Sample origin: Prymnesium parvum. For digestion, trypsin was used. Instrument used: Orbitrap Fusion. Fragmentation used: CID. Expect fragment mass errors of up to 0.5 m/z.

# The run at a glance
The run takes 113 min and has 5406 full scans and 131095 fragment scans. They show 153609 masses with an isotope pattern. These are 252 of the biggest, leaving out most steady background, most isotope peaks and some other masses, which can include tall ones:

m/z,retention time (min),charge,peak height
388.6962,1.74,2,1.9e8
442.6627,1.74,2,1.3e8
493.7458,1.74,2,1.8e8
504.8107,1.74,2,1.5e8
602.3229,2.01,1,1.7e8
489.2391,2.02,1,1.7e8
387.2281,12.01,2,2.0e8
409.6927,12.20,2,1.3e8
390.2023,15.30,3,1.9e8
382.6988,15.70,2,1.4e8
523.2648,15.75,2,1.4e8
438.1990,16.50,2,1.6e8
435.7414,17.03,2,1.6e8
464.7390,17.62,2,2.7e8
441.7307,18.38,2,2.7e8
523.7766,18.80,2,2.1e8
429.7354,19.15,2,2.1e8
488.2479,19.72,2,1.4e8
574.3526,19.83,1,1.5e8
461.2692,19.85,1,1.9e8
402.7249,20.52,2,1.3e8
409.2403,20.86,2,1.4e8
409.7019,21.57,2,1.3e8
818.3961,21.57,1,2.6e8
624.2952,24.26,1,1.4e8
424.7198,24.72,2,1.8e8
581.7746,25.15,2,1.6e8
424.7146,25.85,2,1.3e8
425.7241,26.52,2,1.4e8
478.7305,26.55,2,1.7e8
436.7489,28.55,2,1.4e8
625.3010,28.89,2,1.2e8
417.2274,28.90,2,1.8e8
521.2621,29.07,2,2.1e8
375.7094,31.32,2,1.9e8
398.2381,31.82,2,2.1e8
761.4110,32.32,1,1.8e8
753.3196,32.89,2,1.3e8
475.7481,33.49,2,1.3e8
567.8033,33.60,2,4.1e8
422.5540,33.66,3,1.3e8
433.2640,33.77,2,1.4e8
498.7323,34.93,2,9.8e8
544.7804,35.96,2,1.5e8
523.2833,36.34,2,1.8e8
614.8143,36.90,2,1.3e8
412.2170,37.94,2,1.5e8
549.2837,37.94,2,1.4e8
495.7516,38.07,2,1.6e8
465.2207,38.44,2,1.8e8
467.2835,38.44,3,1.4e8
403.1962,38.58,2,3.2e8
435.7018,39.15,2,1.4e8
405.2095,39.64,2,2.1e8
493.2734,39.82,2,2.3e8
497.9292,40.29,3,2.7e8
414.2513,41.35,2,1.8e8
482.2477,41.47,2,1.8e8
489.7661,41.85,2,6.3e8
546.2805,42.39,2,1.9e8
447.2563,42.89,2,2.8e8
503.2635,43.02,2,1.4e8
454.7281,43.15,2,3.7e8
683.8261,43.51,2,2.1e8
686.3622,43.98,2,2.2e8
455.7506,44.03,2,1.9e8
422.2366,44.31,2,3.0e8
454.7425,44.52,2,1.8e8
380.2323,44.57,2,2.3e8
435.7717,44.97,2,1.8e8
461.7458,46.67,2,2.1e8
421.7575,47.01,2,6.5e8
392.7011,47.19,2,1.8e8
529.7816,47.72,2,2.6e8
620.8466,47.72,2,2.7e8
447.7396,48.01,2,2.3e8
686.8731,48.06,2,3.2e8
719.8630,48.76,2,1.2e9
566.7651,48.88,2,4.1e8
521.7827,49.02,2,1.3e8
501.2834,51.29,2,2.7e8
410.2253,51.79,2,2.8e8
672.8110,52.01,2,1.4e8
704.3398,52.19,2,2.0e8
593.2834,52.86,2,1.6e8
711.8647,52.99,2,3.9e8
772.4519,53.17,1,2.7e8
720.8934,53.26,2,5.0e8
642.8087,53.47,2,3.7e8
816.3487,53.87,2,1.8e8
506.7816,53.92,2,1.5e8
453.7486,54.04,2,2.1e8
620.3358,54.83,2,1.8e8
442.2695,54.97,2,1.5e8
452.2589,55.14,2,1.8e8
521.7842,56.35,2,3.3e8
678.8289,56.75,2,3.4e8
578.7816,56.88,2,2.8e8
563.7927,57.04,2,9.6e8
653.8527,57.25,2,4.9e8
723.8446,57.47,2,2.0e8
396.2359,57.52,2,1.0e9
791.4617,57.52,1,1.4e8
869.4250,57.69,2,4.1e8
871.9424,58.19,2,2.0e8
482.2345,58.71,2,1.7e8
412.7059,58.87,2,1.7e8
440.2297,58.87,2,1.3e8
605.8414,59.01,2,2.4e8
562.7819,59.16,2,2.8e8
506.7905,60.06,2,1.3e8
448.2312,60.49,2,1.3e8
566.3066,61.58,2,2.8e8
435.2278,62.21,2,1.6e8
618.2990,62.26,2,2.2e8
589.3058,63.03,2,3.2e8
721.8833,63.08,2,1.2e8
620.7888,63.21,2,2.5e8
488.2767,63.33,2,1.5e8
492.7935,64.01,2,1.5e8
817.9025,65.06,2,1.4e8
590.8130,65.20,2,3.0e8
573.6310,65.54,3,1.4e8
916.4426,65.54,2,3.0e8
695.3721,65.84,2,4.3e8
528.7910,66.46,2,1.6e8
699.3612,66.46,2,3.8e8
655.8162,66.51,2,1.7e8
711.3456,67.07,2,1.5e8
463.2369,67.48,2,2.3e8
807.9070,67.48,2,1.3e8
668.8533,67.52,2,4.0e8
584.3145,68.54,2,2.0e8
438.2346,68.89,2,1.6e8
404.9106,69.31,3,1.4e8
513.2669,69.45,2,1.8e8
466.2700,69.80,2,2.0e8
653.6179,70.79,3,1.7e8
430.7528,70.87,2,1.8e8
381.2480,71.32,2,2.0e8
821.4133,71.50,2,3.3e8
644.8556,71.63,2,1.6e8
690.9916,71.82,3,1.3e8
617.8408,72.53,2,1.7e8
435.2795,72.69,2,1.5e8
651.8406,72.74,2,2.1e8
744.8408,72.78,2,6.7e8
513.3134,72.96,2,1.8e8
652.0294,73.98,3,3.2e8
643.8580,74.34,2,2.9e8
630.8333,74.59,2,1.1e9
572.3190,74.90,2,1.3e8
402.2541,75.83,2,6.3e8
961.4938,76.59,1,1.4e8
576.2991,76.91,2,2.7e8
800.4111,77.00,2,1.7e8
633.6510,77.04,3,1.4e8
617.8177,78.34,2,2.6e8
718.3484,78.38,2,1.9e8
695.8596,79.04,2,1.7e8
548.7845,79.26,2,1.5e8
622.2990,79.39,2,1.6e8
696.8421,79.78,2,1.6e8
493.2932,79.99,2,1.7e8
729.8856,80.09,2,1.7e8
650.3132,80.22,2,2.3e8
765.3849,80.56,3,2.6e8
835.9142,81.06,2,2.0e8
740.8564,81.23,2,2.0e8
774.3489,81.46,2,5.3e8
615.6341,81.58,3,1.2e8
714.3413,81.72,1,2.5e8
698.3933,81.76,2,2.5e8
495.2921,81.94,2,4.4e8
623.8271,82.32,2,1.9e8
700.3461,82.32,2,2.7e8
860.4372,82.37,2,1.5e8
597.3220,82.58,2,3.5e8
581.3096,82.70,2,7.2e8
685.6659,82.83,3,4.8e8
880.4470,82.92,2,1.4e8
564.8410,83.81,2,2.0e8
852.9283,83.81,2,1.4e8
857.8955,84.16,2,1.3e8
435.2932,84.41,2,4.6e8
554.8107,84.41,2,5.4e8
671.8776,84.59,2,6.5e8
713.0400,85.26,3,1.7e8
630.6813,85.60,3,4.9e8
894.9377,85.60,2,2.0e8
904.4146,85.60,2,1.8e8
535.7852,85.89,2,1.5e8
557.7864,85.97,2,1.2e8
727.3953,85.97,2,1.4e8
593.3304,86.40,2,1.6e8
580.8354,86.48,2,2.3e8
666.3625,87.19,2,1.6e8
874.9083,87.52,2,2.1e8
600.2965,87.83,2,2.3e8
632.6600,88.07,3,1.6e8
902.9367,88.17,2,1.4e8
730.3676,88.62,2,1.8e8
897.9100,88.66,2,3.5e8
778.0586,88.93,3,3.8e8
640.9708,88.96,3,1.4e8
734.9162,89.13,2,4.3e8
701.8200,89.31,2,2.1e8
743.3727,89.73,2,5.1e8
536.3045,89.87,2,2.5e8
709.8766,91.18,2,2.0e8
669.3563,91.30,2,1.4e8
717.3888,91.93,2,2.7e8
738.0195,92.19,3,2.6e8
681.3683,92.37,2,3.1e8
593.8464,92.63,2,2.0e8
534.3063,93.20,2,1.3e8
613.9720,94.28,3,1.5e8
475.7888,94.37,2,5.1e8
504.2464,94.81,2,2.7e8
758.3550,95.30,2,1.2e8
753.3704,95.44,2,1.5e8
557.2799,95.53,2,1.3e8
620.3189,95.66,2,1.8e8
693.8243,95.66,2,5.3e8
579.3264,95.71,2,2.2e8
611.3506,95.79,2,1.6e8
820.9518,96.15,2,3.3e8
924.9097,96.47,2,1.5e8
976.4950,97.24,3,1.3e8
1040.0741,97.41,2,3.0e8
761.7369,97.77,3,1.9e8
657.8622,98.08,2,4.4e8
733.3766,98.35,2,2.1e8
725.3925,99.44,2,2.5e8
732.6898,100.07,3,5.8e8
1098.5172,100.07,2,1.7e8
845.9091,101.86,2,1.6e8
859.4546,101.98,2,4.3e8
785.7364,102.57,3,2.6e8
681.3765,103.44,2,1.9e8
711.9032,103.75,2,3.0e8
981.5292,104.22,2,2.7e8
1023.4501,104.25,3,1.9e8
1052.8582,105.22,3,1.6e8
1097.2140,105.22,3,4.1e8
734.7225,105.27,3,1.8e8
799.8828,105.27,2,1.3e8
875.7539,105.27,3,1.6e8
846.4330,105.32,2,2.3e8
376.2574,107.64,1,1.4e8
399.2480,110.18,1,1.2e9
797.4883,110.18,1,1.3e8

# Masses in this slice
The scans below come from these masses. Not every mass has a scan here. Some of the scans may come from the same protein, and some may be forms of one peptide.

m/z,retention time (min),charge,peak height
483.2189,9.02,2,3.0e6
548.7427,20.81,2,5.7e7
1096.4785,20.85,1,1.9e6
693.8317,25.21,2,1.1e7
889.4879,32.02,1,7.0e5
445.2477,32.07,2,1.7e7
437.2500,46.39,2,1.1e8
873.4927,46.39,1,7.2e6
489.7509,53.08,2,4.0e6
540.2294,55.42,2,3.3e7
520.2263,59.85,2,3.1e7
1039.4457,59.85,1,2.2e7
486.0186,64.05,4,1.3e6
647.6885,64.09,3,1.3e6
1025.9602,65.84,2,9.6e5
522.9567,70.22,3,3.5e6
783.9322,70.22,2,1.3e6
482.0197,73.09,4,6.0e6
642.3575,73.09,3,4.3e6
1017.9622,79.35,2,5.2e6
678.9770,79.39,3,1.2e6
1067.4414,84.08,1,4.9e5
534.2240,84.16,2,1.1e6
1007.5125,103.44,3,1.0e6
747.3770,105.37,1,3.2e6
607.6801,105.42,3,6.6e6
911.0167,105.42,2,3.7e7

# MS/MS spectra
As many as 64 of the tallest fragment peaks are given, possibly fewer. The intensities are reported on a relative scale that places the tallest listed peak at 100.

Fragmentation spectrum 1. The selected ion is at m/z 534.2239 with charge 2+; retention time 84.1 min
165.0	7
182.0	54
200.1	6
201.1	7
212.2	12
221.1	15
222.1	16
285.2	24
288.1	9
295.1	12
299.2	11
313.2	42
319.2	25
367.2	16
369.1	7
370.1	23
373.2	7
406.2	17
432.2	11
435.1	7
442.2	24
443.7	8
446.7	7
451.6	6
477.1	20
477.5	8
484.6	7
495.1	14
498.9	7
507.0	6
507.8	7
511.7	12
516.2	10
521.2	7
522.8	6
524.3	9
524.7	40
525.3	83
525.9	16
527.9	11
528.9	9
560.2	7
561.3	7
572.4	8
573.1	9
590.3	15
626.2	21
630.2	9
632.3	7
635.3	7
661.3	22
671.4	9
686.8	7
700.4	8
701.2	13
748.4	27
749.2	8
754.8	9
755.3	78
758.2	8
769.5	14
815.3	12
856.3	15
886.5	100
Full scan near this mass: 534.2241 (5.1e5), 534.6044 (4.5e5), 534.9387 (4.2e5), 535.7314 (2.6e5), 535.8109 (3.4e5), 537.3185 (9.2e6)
Likeliest peptide: (+27.99)-GNIEMQGGAY [90%]
Peak labels: y1 (182.0), y4 (367.2), y5 (495.1), y6 (626.2), y7 (755.3), b2 (200.1), b3 (313.2), b4 (442.2), b5 (573.1), b6 (701.2), b7 (758.2), b8 (815.3), b9 (886.5), b3-H2O (295.1), a3 (285.2), parent-H2O^2+ (525.3)

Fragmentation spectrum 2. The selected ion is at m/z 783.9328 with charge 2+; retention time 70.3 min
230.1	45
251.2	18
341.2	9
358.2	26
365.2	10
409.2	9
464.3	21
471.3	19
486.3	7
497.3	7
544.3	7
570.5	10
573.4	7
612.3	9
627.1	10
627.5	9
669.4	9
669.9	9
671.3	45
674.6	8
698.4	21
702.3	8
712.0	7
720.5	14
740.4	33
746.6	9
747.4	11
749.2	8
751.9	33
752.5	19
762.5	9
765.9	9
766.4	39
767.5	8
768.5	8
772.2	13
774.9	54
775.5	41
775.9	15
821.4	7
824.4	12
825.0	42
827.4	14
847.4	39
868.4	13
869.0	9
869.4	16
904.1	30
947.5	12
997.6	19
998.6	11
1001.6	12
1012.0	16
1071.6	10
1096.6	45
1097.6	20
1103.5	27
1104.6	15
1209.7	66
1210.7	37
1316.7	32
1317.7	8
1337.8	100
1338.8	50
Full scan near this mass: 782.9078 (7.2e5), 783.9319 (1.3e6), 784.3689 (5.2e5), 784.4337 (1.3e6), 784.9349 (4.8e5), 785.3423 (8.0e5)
Likeliest peptide: LHNVYLEGAVLKPN [99%]
Peak labels: y2 (230.1), y3 (358.2), y4 (471.3), y5 (570.5), y7 (698.4), y8 (827.4), y10 (1103.5), y12 (1316.7), b2 (251.2), b3 (365.2), b4 (464.3), b5 (627.5), b6 (740.4), b7 (869.4), b9 (997.6), b10 (1096.6), b11 (1209.7), b12 (1337.8), b12^2+ (669.4), y3-NH3 (341.2), parent-H2O^2+ (774.9), b9 isotope (998.6), b10 isotope (1097.6), y10 isotope (1104.6), b11 isotope (1210.7), y12 isotope (1317.7), b12 isotope (1338.8)

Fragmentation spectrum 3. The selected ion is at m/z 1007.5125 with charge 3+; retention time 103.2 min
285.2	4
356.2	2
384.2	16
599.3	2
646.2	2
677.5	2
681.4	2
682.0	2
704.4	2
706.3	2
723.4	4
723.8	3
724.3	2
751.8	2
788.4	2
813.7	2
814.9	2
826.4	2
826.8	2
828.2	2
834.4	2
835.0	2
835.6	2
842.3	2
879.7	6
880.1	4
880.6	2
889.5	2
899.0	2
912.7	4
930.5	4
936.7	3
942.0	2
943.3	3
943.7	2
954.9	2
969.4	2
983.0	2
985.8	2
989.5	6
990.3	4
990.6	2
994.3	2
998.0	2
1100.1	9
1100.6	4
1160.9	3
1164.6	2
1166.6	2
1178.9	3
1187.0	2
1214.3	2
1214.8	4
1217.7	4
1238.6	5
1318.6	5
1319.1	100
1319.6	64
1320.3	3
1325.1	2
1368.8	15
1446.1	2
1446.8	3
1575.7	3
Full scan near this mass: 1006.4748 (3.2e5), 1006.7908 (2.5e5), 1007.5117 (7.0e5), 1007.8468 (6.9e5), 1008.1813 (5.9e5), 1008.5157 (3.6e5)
Likeliest peptide: NGLVPIVEPEIVPNGSHDIYVC(+57.02)AAVTEK [90%]
Peak labels: y17^2+ (930.5), y20^2+ (1100.1), y22^2+ (1214.3), y24^2+ (1319.1), y25^2+ (1368.8), b3 (285.2), b4 (384.2)

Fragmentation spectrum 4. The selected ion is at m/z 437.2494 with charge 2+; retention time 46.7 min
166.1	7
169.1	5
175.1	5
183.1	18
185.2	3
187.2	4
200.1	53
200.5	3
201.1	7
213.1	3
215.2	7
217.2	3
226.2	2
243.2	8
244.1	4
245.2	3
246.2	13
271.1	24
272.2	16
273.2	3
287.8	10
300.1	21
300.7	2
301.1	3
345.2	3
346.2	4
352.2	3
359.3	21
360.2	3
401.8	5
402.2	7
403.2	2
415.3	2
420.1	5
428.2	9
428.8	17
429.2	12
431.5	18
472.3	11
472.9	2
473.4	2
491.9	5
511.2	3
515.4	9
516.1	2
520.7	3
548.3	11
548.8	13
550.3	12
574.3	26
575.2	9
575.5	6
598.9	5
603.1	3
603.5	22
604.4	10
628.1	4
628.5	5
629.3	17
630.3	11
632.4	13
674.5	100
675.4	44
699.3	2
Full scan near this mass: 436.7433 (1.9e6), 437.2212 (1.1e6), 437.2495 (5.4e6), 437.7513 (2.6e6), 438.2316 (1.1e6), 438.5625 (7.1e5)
Likeliest peptide: AQAMLLAR [99%]
Peak labels: y1 (175.1), y2 (246.2), y3 (359.3), y4 (472.3), y5 (603.5), y6 (674.5), b2 (200.1), b3 (271.1), b4 (402.2), b5 (515.4), b6 (628.5), b7 (699.3), b2-NH3 (183.1), a3 (243.2), parent-H2O^2+ (428.2), y3 isotope (360.2), b4 isotope (403.2), y5 isotope (604.4), y6 isotope (675.4)

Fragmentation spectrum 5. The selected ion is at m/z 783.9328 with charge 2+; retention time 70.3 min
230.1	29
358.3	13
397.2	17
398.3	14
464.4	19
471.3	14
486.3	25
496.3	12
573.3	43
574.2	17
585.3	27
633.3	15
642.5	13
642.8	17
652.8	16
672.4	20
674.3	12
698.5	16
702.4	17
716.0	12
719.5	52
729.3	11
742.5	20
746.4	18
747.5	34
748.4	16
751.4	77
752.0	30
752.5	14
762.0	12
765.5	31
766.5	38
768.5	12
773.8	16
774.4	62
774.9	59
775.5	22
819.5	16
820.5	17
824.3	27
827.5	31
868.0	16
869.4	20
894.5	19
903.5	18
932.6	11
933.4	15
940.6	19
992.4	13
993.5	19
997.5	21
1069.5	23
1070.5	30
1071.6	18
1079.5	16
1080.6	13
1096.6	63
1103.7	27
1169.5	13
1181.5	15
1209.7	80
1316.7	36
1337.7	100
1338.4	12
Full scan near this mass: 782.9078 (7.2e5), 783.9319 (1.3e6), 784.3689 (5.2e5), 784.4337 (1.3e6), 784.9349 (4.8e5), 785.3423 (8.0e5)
Same precursor as scan 2 and at about the same time. The peaks in common include scan 2's b12, y2, y3, y4, y7, y8, y10 and y12.
Likeliest peptide: LHNVYLEGAVLKPN [99%]
Peak labels: y2 (230.1), y3 (358.3), y4 (471.3), y7 (698.5), y8 (827.5), y9 (940.6), y10 (1103.7), y12 (1316.7), b4 (464.4), b7 (869.4), b9 (997.5), b10 (1096.6), b11 (1209.7), b12 (1337.7), b10-NH3 (1079.5), parent-H2O^2+ (774.4), b10-NH3 isotope (1080.6)

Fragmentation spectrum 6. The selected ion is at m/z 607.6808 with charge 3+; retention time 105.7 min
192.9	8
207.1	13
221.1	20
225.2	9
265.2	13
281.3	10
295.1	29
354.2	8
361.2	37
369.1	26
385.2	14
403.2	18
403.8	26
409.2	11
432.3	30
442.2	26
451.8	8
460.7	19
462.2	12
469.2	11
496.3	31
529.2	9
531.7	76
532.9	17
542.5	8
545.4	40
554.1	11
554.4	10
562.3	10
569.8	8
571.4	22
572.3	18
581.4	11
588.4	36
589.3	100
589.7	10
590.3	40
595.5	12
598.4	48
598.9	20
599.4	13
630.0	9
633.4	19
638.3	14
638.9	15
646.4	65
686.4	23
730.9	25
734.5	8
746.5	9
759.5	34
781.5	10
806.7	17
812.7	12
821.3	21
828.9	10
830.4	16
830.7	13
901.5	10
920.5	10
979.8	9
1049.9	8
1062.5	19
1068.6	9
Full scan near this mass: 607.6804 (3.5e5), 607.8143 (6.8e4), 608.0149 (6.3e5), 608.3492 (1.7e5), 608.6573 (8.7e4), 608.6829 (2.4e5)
Likeliest peptide: APTEPPEVVAALTLATLK [99%]
Peak labels: y3 (361.2), y4 (432.3), y5 (545.4), y6 (646.4), y7 (759.5), y8 (830.4), y9 (901.5), b8 (821.3), b9 (920.5), b9^2+ (460.7), b11 (1062.5), b11^2+ (531.7), b12^2+ (588.4), b13^2+ (638.9), b15^2+ (730.9), b16^2+ (781.5), b13-H2O^2+ (630.0), b14-H2O^2+ (686.4), b10^2+ or b5 (496.3)

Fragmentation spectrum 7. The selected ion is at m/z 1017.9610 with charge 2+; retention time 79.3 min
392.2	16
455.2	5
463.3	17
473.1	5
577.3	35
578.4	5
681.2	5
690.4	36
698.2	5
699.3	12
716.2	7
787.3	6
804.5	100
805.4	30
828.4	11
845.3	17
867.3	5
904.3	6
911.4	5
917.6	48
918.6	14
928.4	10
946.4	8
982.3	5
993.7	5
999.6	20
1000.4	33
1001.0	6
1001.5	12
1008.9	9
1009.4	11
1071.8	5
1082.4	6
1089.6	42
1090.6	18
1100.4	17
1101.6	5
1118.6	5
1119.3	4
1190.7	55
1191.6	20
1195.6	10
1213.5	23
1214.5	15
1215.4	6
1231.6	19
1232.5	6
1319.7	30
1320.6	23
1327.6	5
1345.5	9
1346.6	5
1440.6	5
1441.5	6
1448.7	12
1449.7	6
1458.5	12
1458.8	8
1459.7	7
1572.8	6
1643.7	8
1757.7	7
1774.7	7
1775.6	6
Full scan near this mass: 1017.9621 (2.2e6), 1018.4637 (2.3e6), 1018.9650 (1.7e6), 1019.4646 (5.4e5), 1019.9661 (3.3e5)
Likeliest peptide: LDEDNEETATLNLNAMNK [99%]
Peak labels: y3 (392.2), y4 (463.3), y5 (577.3), y6 (690.4), y7 (804.5), y8 (917.6), y10 (1089.6), y11 (1190.7), y12 (1319.7), y13 (1448.7), b4 (473.1), b6 (716.2), b7 (845.3), b8 (946.4), b10 (1118.6), b11 (1231.6), b12 (1345.5), b13 (1458.8), b14 (1572.8), b15 (1643.7), y7-NH3 (787.3), b4-H2O (455.2), b6-H2O (698.2), b6-NH3 (699.3), b7-NH3 (828.4), b8-H2O (928.4), b9-H2O (999.6), b9-NH3 (1000.4), b10-H2O (1100.4), b11-H2O (1213.5), b12-H2O (1327.6), b13-H2O (1440.6), b13-NH3 (1441.5), b16-NH3 (1757.7), parent-H2O^2+ (1008.9), y5 isotope (578.4), y7 isotope (805.4), y8 isotope (918.6), y10 isotope (1090.6), y11 isotope (1191.6), b11 isotope (1232.5), y12 isotope (1320.6), b12 isotope (1346.6), y13 isotope (1449.7), b13 isotope (1459.7)

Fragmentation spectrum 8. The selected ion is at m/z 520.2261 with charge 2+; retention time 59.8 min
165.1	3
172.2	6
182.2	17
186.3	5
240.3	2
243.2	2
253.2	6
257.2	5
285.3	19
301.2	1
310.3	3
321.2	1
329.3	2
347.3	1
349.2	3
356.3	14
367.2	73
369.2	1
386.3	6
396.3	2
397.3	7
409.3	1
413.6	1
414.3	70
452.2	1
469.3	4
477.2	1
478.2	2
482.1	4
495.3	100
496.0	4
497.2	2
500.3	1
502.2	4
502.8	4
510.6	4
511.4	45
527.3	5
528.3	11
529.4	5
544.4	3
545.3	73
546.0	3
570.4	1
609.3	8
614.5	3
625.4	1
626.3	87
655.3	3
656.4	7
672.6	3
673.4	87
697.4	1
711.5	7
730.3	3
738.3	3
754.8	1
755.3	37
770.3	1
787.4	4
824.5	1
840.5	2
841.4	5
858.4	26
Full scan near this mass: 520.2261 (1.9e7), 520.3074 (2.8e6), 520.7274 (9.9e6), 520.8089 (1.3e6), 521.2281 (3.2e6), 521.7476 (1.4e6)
Compared with scan 1, this peptide measures about 28.00 Da lighter. Recurring here: that scan's y1, y4, y5, y6 and y7. Moved by the same mass: scan 1's b2 to 172.2, b3 to 285.3, b4 to 414.3, b5 to 545.3, b6 to 673.4.
Likeliest peptide: GNIEMQGGAY [99%]
Peak labels: y1 (182.2), y2 (253.2), y3 (310.3), y4 (367.2), y5 (495.3), y6 (626.3), y7 (755.3), b2 (172.2), b3 (285.3), b4 (414.3), b5 (545.3), b6 (673.4), b7 (730.3), b8 (787.4), b9 (858.4), y1-NH3 (165.1), y4-H2O (349.2), y6-NH3 (609.3), y7-NH3 (738.3), b4-H2O (396.3), b4-NH3 (397.3), b5-H2O (527.3), b5-NH3 (528.3), b6-H2O (655.3), b6-NH3 (656.4), b9-NH3 (841.4), a3 (257.2), a4 (386.3), parent-H2O^2+ (511.4), b5-NH3 isotope (529.4)

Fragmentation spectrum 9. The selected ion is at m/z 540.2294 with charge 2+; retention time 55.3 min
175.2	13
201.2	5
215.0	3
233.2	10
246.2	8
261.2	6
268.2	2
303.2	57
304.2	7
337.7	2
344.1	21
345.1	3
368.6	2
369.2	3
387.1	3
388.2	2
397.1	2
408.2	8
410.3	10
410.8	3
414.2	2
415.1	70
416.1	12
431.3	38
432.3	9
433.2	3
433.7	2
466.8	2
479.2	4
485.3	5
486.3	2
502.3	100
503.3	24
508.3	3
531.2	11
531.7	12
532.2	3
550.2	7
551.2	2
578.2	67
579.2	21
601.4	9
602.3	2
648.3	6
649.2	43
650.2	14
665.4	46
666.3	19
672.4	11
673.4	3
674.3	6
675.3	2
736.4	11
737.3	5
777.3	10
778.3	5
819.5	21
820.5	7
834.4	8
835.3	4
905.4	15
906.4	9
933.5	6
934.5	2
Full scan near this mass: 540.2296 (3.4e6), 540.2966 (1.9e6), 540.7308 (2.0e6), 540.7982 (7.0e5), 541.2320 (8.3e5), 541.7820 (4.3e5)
Likeliest peptide: C(+39.99)AEAYAQGAR [75%]
Peak labels: y1 (175.2), y2 (246.2), y3 (303.2), y4 (431.3), y5 (502.3), y6 (665.4), y7 (736.4), b2 (215.0), b3 (344.1), b4 (415.1), b5 (578.2), b6 (649.2), b7 (777.3), b8 (834.4), b9 (905.4), y4-NH3 (414.2), y5-NH3 (485.3), y6-NH3 (648.3), b4-H2O (397.1), a4 (387.1), a5 (550.2), parent-H2O^2+ (531.2), b4 isotope (416.1), y4 isotope (432.3), y5-NH3 isotope (486.3), y5 isotope (503.3), b5 isotope (579.2), b6 isotope (650.2), y6 isotope (666.3), y7 isotope (737.3), b7 isotope (778.3), b8 isotope (835.3), b9 isotope (906.4)

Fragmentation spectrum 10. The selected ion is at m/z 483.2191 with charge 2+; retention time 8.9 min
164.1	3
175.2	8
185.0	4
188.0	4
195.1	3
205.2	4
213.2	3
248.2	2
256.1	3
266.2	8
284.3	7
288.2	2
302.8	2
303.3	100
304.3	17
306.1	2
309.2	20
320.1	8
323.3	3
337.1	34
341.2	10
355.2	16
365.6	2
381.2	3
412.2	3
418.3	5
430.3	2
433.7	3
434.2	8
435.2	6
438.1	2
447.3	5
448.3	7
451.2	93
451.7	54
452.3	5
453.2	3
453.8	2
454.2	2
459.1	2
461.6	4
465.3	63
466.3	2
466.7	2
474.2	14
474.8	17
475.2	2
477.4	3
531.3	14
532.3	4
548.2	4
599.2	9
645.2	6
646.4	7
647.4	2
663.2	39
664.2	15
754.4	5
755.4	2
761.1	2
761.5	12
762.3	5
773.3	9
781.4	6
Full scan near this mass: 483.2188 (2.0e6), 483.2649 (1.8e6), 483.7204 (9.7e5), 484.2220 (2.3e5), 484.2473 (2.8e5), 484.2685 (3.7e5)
Likeliest peptide: GM(+15.99)DDLDKR [99%]
Peak labels: y1 (175.2), y2 (303.3), y3 (418.3), y4 (531.3), y4^2+ (266.2), y5 (646.4), y6 (761.5), b2 (205.2), b3 (320.1), b4 (435.2), b5 (548.2), b6 (663.2), b6-H2O (645.2), b7-H2O (773.3), parent-H2O^2+ (474.2), y4 isotope (532.3), y5 isotope (647.4), b6 isotope (664.2)

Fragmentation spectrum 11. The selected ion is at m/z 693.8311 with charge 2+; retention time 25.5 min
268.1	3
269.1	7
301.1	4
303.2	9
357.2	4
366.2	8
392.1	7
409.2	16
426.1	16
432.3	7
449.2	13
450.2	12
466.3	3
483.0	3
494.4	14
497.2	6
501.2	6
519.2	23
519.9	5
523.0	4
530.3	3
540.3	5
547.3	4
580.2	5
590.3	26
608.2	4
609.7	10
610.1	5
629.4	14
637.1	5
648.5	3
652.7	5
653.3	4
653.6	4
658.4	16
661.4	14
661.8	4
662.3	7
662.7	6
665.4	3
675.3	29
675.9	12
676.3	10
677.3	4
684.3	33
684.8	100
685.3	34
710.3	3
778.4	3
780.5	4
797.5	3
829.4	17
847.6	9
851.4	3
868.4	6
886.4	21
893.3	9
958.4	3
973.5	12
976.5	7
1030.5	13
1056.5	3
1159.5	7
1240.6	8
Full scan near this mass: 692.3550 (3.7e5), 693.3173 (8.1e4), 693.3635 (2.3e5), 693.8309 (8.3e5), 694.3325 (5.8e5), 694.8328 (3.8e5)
Likeliest peptide: LNEGSGPAAASEQR [99%]
Peak labels: y2 (303.2), y3 (432.3), y4 (519.2), y5 (590.3), y6 (661.4), y8 (829.4), y9 (886.4), y10 (973.5), y11 (1030.5), y12 (1159.5), b3 (357.2), b9 (797.5), b6-H2O (540.3), b10-NH3 (851.4), a6 (530.3), a12 (1056.5), parent-H2O^2+ (684.8)

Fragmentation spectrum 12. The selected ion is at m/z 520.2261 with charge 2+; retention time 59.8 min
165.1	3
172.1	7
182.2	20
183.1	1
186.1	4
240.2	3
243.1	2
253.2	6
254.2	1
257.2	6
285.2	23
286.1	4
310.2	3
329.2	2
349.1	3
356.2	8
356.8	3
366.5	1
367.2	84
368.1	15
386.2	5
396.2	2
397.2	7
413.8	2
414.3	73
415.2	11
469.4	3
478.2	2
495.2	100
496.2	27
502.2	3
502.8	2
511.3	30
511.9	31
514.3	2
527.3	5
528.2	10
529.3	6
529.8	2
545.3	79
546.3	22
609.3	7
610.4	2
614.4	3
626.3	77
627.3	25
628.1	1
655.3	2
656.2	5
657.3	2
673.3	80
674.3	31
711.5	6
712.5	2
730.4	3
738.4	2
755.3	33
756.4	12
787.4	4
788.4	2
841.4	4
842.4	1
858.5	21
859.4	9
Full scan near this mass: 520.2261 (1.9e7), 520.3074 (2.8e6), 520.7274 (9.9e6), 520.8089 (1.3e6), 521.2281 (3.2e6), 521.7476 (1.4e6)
Same precursor as scan 8 and at about the same time. Shared peaks include scan 8's b9, y1, y2, y3, y4, y5, y6 and y7.
Likeliest peptide: GNIEMQGGAY [99%]
Peak labels: y1 (182.2), y2 (253.2), y3 (310.2), y4 (367.2), y5 (495.2), y6 (626.3), y7 (755.3), b2 (172.1), b3 (285.2), b4 (414.3), b5 (545.3), b6 (673.3), b7 (730.4), b8 (787.4), b9 (858.5), y1-NH3 (165.1), y4-H2O (349.1), y5-NH3 (478.2), y6-NH3 (609.3), b4-NH3 (397.2), b5-H2O (527.3), b5-NH3 (528.2), b6-H2O (655.3), b6-NH3 (656.2), b9-NH3 (841.4), a3 (257.2), a4 (386.2), parent-H2O^2+ (511.3), y4 isotope (368.1), b4 isotope (415.2), y5 isotope (496.2), b5 isotope (546.3), y6-NH3 isotope (610.4), y6 isotope (627.3), b6-NH3 isotope (657.3), b6 isotope (674.3), y7 isotope (756.4), b8 isotope (788.4), b9-NH3 isotope (842.4), b9 isotope (859.4)

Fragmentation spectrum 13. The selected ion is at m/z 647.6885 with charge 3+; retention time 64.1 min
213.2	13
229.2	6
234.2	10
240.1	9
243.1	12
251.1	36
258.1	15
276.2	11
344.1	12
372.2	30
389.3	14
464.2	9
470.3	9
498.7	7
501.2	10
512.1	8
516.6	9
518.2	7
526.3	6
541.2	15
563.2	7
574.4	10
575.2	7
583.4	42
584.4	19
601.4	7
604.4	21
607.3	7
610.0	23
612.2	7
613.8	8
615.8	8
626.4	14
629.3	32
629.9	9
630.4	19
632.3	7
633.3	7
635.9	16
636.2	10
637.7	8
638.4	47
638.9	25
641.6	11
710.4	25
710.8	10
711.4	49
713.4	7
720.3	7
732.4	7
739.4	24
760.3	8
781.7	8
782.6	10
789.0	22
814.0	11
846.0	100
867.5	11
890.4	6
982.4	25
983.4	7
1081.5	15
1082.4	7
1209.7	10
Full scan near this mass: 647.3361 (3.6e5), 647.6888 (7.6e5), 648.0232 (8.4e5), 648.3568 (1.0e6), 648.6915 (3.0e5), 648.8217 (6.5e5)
Against scan 2, this peptide measures about 374.19 Da heavier. The peaks in common include that scan's b2 and b11. Shifted by that mass: that scan's y2 to 604.4 (y5 here), y3 to 732.4 (y6 here).
Likeliest peptide: LHNVYLEGAVLKPNM(+15.99)VK [90%]
Peak labels: y5 (604.4), y6 (732.4), y11^2+ (601.4), y13^2+ (739.4), y14^2+ (789.0), y15^2+ (846.0), b2 (251.1), b11 (1209.7), y2-NH3 (229.2), b4 or b8^2+ (464.2)

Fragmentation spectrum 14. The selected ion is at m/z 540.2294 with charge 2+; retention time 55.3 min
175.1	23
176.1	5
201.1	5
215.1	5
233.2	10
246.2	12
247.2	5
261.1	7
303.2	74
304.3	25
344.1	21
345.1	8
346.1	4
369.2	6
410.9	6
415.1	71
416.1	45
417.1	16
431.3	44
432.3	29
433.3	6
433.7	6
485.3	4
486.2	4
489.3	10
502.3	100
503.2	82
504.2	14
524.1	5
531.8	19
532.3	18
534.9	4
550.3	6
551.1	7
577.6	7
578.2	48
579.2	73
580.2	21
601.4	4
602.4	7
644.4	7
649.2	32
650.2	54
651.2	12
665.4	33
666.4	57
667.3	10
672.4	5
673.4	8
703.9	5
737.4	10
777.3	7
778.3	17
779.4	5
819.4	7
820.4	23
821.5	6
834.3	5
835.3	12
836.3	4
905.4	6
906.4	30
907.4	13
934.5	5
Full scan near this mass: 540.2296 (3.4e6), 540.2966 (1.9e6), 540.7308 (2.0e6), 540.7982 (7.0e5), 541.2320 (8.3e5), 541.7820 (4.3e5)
Likeliest peptide: C(+39.99)AEAYAQGAR [75%]
Peak labels: y1 (175.1), y2 (246.2), y3 (303.2), y4 (431.3), y5 (502.3), y6 (665.4), b2 (215.1), b3 (344.1), b4 (415.1), b5 (578.2), b6 (649.2), b7 (777.3), b8 (834.3), b9 (905.4), y5-NH3 (485.3)

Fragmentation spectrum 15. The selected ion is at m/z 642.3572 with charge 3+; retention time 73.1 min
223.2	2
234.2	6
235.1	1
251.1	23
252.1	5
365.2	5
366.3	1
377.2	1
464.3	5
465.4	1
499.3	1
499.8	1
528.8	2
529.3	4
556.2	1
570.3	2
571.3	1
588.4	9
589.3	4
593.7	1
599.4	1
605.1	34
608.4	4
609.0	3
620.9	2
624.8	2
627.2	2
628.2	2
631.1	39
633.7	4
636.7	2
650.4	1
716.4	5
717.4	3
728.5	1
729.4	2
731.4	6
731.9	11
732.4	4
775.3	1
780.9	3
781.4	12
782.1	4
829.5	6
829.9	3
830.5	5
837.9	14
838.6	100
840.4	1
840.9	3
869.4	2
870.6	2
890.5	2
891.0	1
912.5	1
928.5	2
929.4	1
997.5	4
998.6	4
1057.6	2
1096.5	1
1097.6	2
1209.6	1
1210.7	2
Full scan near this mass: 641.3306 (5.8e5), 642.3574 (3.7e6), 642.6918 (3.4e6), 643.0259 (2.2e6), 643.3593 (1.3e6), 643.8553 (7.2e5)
Relative to scan 13, the neutral mass is about 15.99 Da lighter. Recurring here: that scan's b2 and b11. Moved by the same mass, divided by the ion's charge: scan 13's y5 to 588.4, y6 to 716.4, y13^2+ to 731.4, y14^2+ to 781.4, y15^2+ to 837.9.
Likeliest peptide: LHNVYLEGAVLKPNMVK [99%]
Peak labels: y5 (588.4), y6 (716.4), y7 (829.5), y8 (928.5), y10^2+ (528.8), y13^2+ (731.4), y14^2+ (781.4), y15^2+ (837.9), b2 (251.1), b3 (365.2), b4 (464.3), b7 (869.4), b9 (997.5), b11 (1209.6), b15^2+ (840.9), b16^2+ (890.5), a2 (223.2), y16^3+ or b11^2+ (605.1), b3 isotope (366.3), b4 isotope (465.4), y5 isotope (589.3), y6 isotope (717.4), y8 isotope (929.4)

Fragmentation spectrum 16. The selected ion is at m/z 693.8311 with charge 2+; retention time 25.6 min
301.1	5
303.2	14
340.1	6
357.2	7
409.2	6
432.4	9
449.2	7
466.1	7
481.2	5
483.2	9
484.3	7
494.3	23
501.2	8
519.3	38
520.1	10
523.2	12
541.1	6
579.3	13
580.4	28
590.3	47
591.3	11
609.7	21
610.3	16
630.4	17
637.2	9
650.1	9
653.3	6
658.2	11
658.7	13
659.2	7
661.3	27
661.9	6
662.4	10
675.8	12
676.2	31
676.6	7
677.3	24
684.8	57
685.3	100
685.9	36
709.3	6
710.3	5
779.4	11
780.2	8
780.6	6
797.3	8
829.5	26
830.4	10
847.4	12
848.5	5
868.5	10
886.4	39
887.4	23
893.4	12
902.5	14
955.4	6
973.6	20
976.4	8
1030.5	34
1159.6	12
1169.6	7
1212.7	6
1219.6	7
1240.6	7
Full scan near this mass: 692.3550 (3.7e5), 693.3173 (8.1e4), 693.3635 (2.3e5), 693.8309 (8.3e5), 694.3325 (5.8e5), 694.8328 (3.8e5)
Same precursor as scan 11 and at about the same time. The peaks in common include scan 11's y4, y5, y6, y8, y9, y10, y11 and y12.
Likeliest peptide: LNEGSGPAAASEQR [99%]
Peak labels: y2 (303.2), y3 (432.4), y4 (519.3), y5 (590.3), y6 (661.3), y8 (829.5), y9 (886.4), y10 (973.6), y11 (1030.5), y12 (1159.6), y12^2+ (580.4), b3 (357.2), b9 (797.3), b10 (868.5), b13 (1212.7), b3-NH3 (340.1), b5-H2O (483.2), b6-NH3 (541.1), b8-NH3 (709.3), b9-H2O (779.4), b7-H2O or y13^2+ (637.2), parent-H2O^2+ (685.3), y4 isotope (520.1), y5 isotope (591.3), y8 isotope (830.4), y9 isotope (887.4)

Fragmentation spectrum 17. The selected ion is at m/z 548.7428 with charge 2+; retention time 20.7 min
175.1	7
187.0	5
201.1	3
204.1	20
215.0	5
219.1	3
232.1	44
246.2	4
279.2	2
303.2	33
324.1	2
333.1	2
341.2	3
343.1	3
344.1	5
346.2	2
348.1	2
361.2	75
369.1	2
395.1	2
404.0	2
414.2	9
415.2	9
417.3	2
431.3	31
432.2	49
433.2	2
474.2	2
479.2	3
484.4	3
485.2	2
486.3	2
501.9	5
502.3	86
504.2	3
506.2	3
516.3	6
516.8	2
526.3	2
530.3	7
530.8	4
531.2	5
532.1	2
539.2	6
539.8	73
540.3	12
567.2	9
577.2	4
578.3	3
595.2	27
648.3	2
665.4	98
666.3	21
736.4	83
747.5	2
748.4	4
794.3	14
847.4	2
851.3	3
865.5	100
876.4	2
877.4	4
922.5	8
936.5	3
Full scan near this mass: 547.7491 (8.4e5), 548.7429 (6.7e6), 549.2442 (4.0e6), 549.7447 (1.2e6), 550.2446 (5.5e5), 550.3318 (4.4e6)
Likeliest peptide: C(+57.02)AEAYAQGAR [99%]
Peak labels: y1 (175.1), y2 (246.2), y3 (303.2), y4 (431.3), y5 (502.3), y6 (665.4), y7 (736.4), y8 (865.5), y9 (936.5), b2 (232.1), b3 (361.2), b4 (432.2), b5 (595.2), b6 (666.3), b7 (794.3), b8 (851.3), b9 (922.5), y8-H2O (847.4), b3-H2O (343.1), b4-H2O (414.2), b4-NH3 (415.2), b5-H2O (577.2), a2 (204.1), a3 (333.1), a5 (567.2), parent-H2O^2+ (539.8)

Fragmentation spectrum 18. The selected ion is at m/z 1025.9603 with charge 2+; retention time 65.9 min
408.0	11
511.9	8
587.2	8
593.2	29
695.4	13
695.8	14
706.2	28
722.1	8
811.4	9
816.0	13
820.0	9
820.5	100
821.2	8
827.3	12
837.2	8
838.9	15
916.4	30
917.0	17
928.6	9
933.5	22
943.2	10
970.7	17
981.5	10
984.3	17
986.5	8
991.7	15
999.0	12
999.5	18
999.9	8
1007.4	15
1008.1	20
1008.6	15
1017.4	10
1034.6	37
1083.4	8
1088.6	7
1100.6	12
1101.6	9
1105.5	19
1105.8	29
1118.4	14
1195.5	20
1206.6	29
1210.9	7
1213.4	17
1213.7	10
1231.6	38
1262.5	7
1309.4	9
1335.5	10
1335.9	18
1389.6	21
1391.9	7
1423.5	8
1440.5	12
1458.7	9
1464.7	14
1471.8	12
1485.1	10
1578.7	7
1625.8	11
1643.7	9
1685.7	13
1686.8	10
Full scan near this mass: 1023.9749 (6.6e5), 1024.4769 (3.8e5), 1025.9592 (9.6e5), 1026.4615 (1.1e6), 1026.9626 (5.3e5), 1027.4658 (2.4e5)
Against scan 7, this peptide measures about 16.00 Da heavier. Shared peaks include that scan's b10, b11, b13 and b15. Moved by the same mass: scan 7's y3 to 408.0, y5 to 593.2, y6 to 706.2, y7 to 820.5, y8 to 933.5.
Likeliest peptide: LDEDNEETATLNLNAM(+15.99)NK [99%]
Peak labels: y3 (408.0), y5 (593.2), y6 (706.2), y7 (820.5), y8 (933.5), y9 (1034.6), y10 (1105.8), y11 (1206.6), y12 (1335.9), y13 (1464.7), y14 (1578.7), b5 (587.2), b10 (1118.4), b11 (1231.6), b13 (1458.7), b15 (1643.7), y8-NH3 (916.4), y10-NH3 (1088.6), b7-H2O (827.3), b9-H2O (999.5), b10-H2O (1100.6), b11-H2O (1213.4), b15-H2O (1625.8), b10-H2O isotope (1101.6)

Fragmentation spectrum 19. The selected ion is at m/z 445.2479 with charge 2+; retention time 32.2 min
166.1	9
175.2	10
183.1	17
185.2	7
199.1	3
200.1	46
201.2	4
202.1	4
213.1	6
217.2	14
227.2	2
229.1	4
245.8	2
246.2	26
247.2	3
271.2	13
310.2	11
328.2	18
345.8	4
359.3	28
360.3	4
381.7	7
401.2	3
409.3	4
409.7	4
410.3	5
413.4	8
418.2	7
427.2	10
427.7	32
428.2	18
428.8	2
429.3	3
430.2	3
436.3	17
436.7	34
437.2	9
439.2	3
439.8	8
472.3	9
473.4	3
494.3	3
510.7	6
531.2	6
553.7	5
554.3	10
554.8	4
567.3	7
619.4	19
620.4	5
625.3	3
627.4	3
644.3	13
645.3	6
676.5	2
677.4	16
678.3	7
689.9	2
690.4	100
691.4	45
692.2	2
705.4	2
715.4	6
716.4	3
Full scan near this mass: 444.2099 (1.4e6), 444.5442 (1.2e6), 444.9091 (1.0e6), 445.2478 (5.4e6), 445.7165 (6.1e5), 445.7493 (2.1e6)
Compared with scan 4, the neutral mass is about 16.00 Da heavier. The peaks in common include that scan's b2, b3, y1, y2, y3 and y4. Shifted by that mass: scan 4's b4 to 418.2, b5 to 531.2, b6 to 644.3, b7 to 715.4, y5 to 619.4.
Likeliest peptide: AQAM(+15.99)LLAR [99%]
Peak labels: y1 (175.2), y2 (246.2), y3 (359.3), y4 (472.3), y5 (619.4), y5^2+ (310.2), y6 (690.4), b2 (200.1), b3 (271.2), b4 (418.2), b5 (531.2), b6 (644.3), b7 (715.4), b2-NH3 (183.1), b4-NH3 (401.2), b6-NH3 (627.4), parent-H2O^2+ (436.7), y3 isotope (360.3), y4 isotope (473.4), y5 isotope (620.4), b6 isotope (645.3), y6 isotope (691.4), b7 isotope (716.4)

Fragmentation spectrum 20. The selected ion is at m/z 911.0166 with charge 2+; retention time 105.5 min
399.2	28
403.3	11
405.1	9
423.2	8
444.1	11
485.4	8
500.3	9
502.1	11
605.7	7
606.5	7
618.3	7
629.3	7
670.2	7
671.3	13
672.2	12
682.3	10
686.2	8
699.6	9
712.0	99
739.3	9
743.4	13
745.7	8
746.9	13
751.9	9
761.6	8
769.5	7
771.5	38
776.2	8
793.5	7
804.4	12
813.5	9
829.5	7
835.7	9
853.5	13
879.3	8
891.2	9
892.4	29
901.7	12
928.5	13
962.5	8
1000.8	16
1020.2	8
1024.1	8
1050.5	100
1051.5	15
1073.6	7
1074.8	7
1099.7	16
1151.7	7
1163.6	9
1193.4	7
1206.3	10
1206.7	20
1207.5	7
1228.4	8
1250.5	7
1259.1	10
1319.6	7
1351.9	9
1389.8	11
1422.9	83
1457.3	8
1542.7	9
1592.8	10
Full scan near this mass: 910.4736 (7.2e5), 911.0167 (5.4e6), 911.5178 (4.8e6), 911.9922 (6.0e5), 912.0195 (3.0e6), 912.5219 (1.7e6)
Likeliest peptide: APTEPPEVVAALTLATLK [90%]
Peak labels: y9 (901.7), y10 (1000.8), y11 (1099.7), y14 (1422.9), y14^2+ (712.0), b4 (399.2), b14 (1389.8), y8-NH3 (813.5), b8-NH3 (804.4), a8 (793.5)

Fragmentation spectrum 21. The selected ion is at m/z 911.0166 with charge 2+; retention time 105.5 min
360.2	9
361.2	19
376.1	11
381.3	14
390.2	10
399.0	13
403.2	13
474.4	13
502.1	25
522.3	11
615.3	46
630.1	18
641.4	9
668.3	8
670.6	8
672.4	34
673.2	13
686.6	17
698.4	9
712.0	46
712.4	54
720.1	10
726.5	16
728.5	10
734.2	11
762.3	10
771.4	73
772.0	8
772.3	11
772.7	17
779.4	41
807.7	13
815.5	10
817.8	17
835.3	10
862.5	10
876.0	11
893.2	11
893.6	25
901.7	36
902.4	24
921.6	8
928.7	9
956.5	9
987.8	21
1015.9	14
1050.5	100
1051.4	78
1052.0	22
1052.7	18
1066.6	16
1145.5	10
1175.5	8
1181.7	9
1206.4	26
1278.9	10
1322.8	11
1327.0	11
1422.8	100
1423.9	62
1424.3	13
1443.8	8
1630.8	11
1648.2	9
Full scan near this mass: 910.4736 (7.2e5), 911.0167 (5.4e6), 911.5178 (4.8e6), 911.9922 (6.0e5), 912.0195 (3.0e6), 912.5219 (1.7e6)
The same precursor as scan 20 and at about the same time. Recurring here: that scan's b4, y14 and y14^2+.
Likeliest peptide: APTEPPEVVAALTLATLK [85%]
Peak labels: y3 (361.2), y12^2+ (615.3), y14 (1422.8), y14^2+ (712.0), b4 (399.0), b12 (1175.5), b4-H2O (381.3), y14 isotope (1423.9)

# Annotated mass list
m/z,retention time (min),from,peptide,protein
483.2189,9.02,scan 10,GM(+15.99)DDLDKR,fructose-bisphosphate aldolase (A0AB34IAX9)
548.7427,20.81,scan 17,C(+57.02)AEAYAQGAR,fructose-bisphosphate aldolase (A0AB34IAX9)
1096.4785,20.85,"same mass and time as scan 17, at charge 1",C(+57.02)AEAYAQGAR,fructose-bisphosphate aldolase (A0AB34IAX9)
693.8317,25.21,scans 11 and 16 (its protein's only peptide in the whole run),LNEGSGPAAASEQR,non-specific serine/threonine protein kinase (A0AB34I977) (rests on one peptide)
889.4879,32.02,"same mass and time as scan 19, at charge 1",AQAM(+15.99)LLAR,fructose-bisphosphate aldolase (A0AB34IAX9)
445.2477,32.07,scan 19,AQAM(+15.99)LLAR,fructose-bisphosphate aldolase (A0AB34IAX9)
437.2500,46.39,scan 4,AQAMLLAR,fructose-bisphosphate aldolase (A0AB34IAX9)
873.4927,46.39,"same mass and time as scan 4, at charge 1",AQAMLLAR,fructose-bisphosphate aldolase (A0AB34IAX9)
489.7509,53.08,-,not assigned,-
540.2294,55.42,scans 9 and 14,C(+39.99)AEAYAQGAR (uncertain),"fructose-bisphosphate aldolase (A0AB34IAX9), if the peptide is right"
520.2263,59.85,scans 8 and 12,GNIEMQGGAY,fructose-bisphosphate aldolase (A0AB34IAX9)
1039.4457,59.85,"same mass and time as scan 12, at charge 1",GNIEMQGGAY,fructose-bisphosphate aldolase (A0AB34IAX9)
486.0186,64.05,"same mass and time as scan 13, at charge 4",LHNVYLEGAVLKPNM(+15.99)VK,fructose-bisphosphate aldolase (A0AB34IAX9)
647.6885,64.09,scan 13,LHNVYLEGAVLKPNM(+15.99)VK,fructose-bisphosphate aldolase (A0AB34IAX9)
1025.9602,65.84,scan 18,LDEDNEETATLNLNAM(+15.99)NK,fructose-bisphosphate aldolase (A0AB34IAX9)
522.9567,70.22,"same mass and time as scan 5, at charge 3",LHNVYLEGAVLKPN,fructose-bisphosphate aldolase (A0AB34IAX9)
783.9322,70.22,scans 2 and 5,LHNVYLEGAVLKPN,fructose-bisphosphate aldolase (A0AB34IAX9)
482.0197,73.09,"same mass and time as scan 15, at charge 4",LHNVYLEGAVLKPNMVK,fructose-bisphosphate aldolase (A0AB34IAX9)
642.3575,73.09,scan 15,LHNVYLEGAVLKPNMVK,fructose-bisphosphate aldolase (A0AB34IAX9)
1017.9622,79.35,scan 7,LDEDNEETATLNLNAMNK,fructose-bisphosphate aldolase (A0AB34IAX9)
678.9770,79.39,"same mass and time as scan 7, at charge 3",LDEDNEETATLNLNAMNK,fructose-bisphosphate aldolase (A0AB34IAX9)
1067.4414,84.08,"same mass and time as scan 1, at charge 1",(+27.99)-GNIEMQGGAY,fructose-bisphosphate aldolase (A0AB34IAX9)
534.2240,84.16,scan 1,(+27.99)-GNIEMQGGAY,fructose-bisphosphate aldolase (A0AB34IAX9)
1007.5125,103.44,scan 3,NGLVPIVEPEIVPNGSHDIYVC(+57.02)AAVTEK,fructose-bisphosphate aldolase (A0AB34IAX9)
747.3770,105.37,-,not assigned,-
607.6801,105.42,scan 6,APTEPPEVVAALTLATLK,fructose-bisphosphate aldolase (A0AB34IAX9)
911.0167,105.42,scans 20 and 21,APTEPPEVVAALTLATLK,fructose-bisphosphate aldolase (A0AB34IAX9)

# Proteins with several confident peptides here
- Scans 1, 2, 3, 4, 5, 6, 7, 8, 10, 12, 13, 15, 17, 18, 19, 20 and 21: 9 peptides of fructose-bisphosphate aldolase (AB1Y20_017193, A0AB34IAX9). These scans cover residues 140-157, 196-223, 234-250, 255-272, 291-308, 341-348 and 372-381 of its 381 residues. Scans 9 and 14 may belong here too.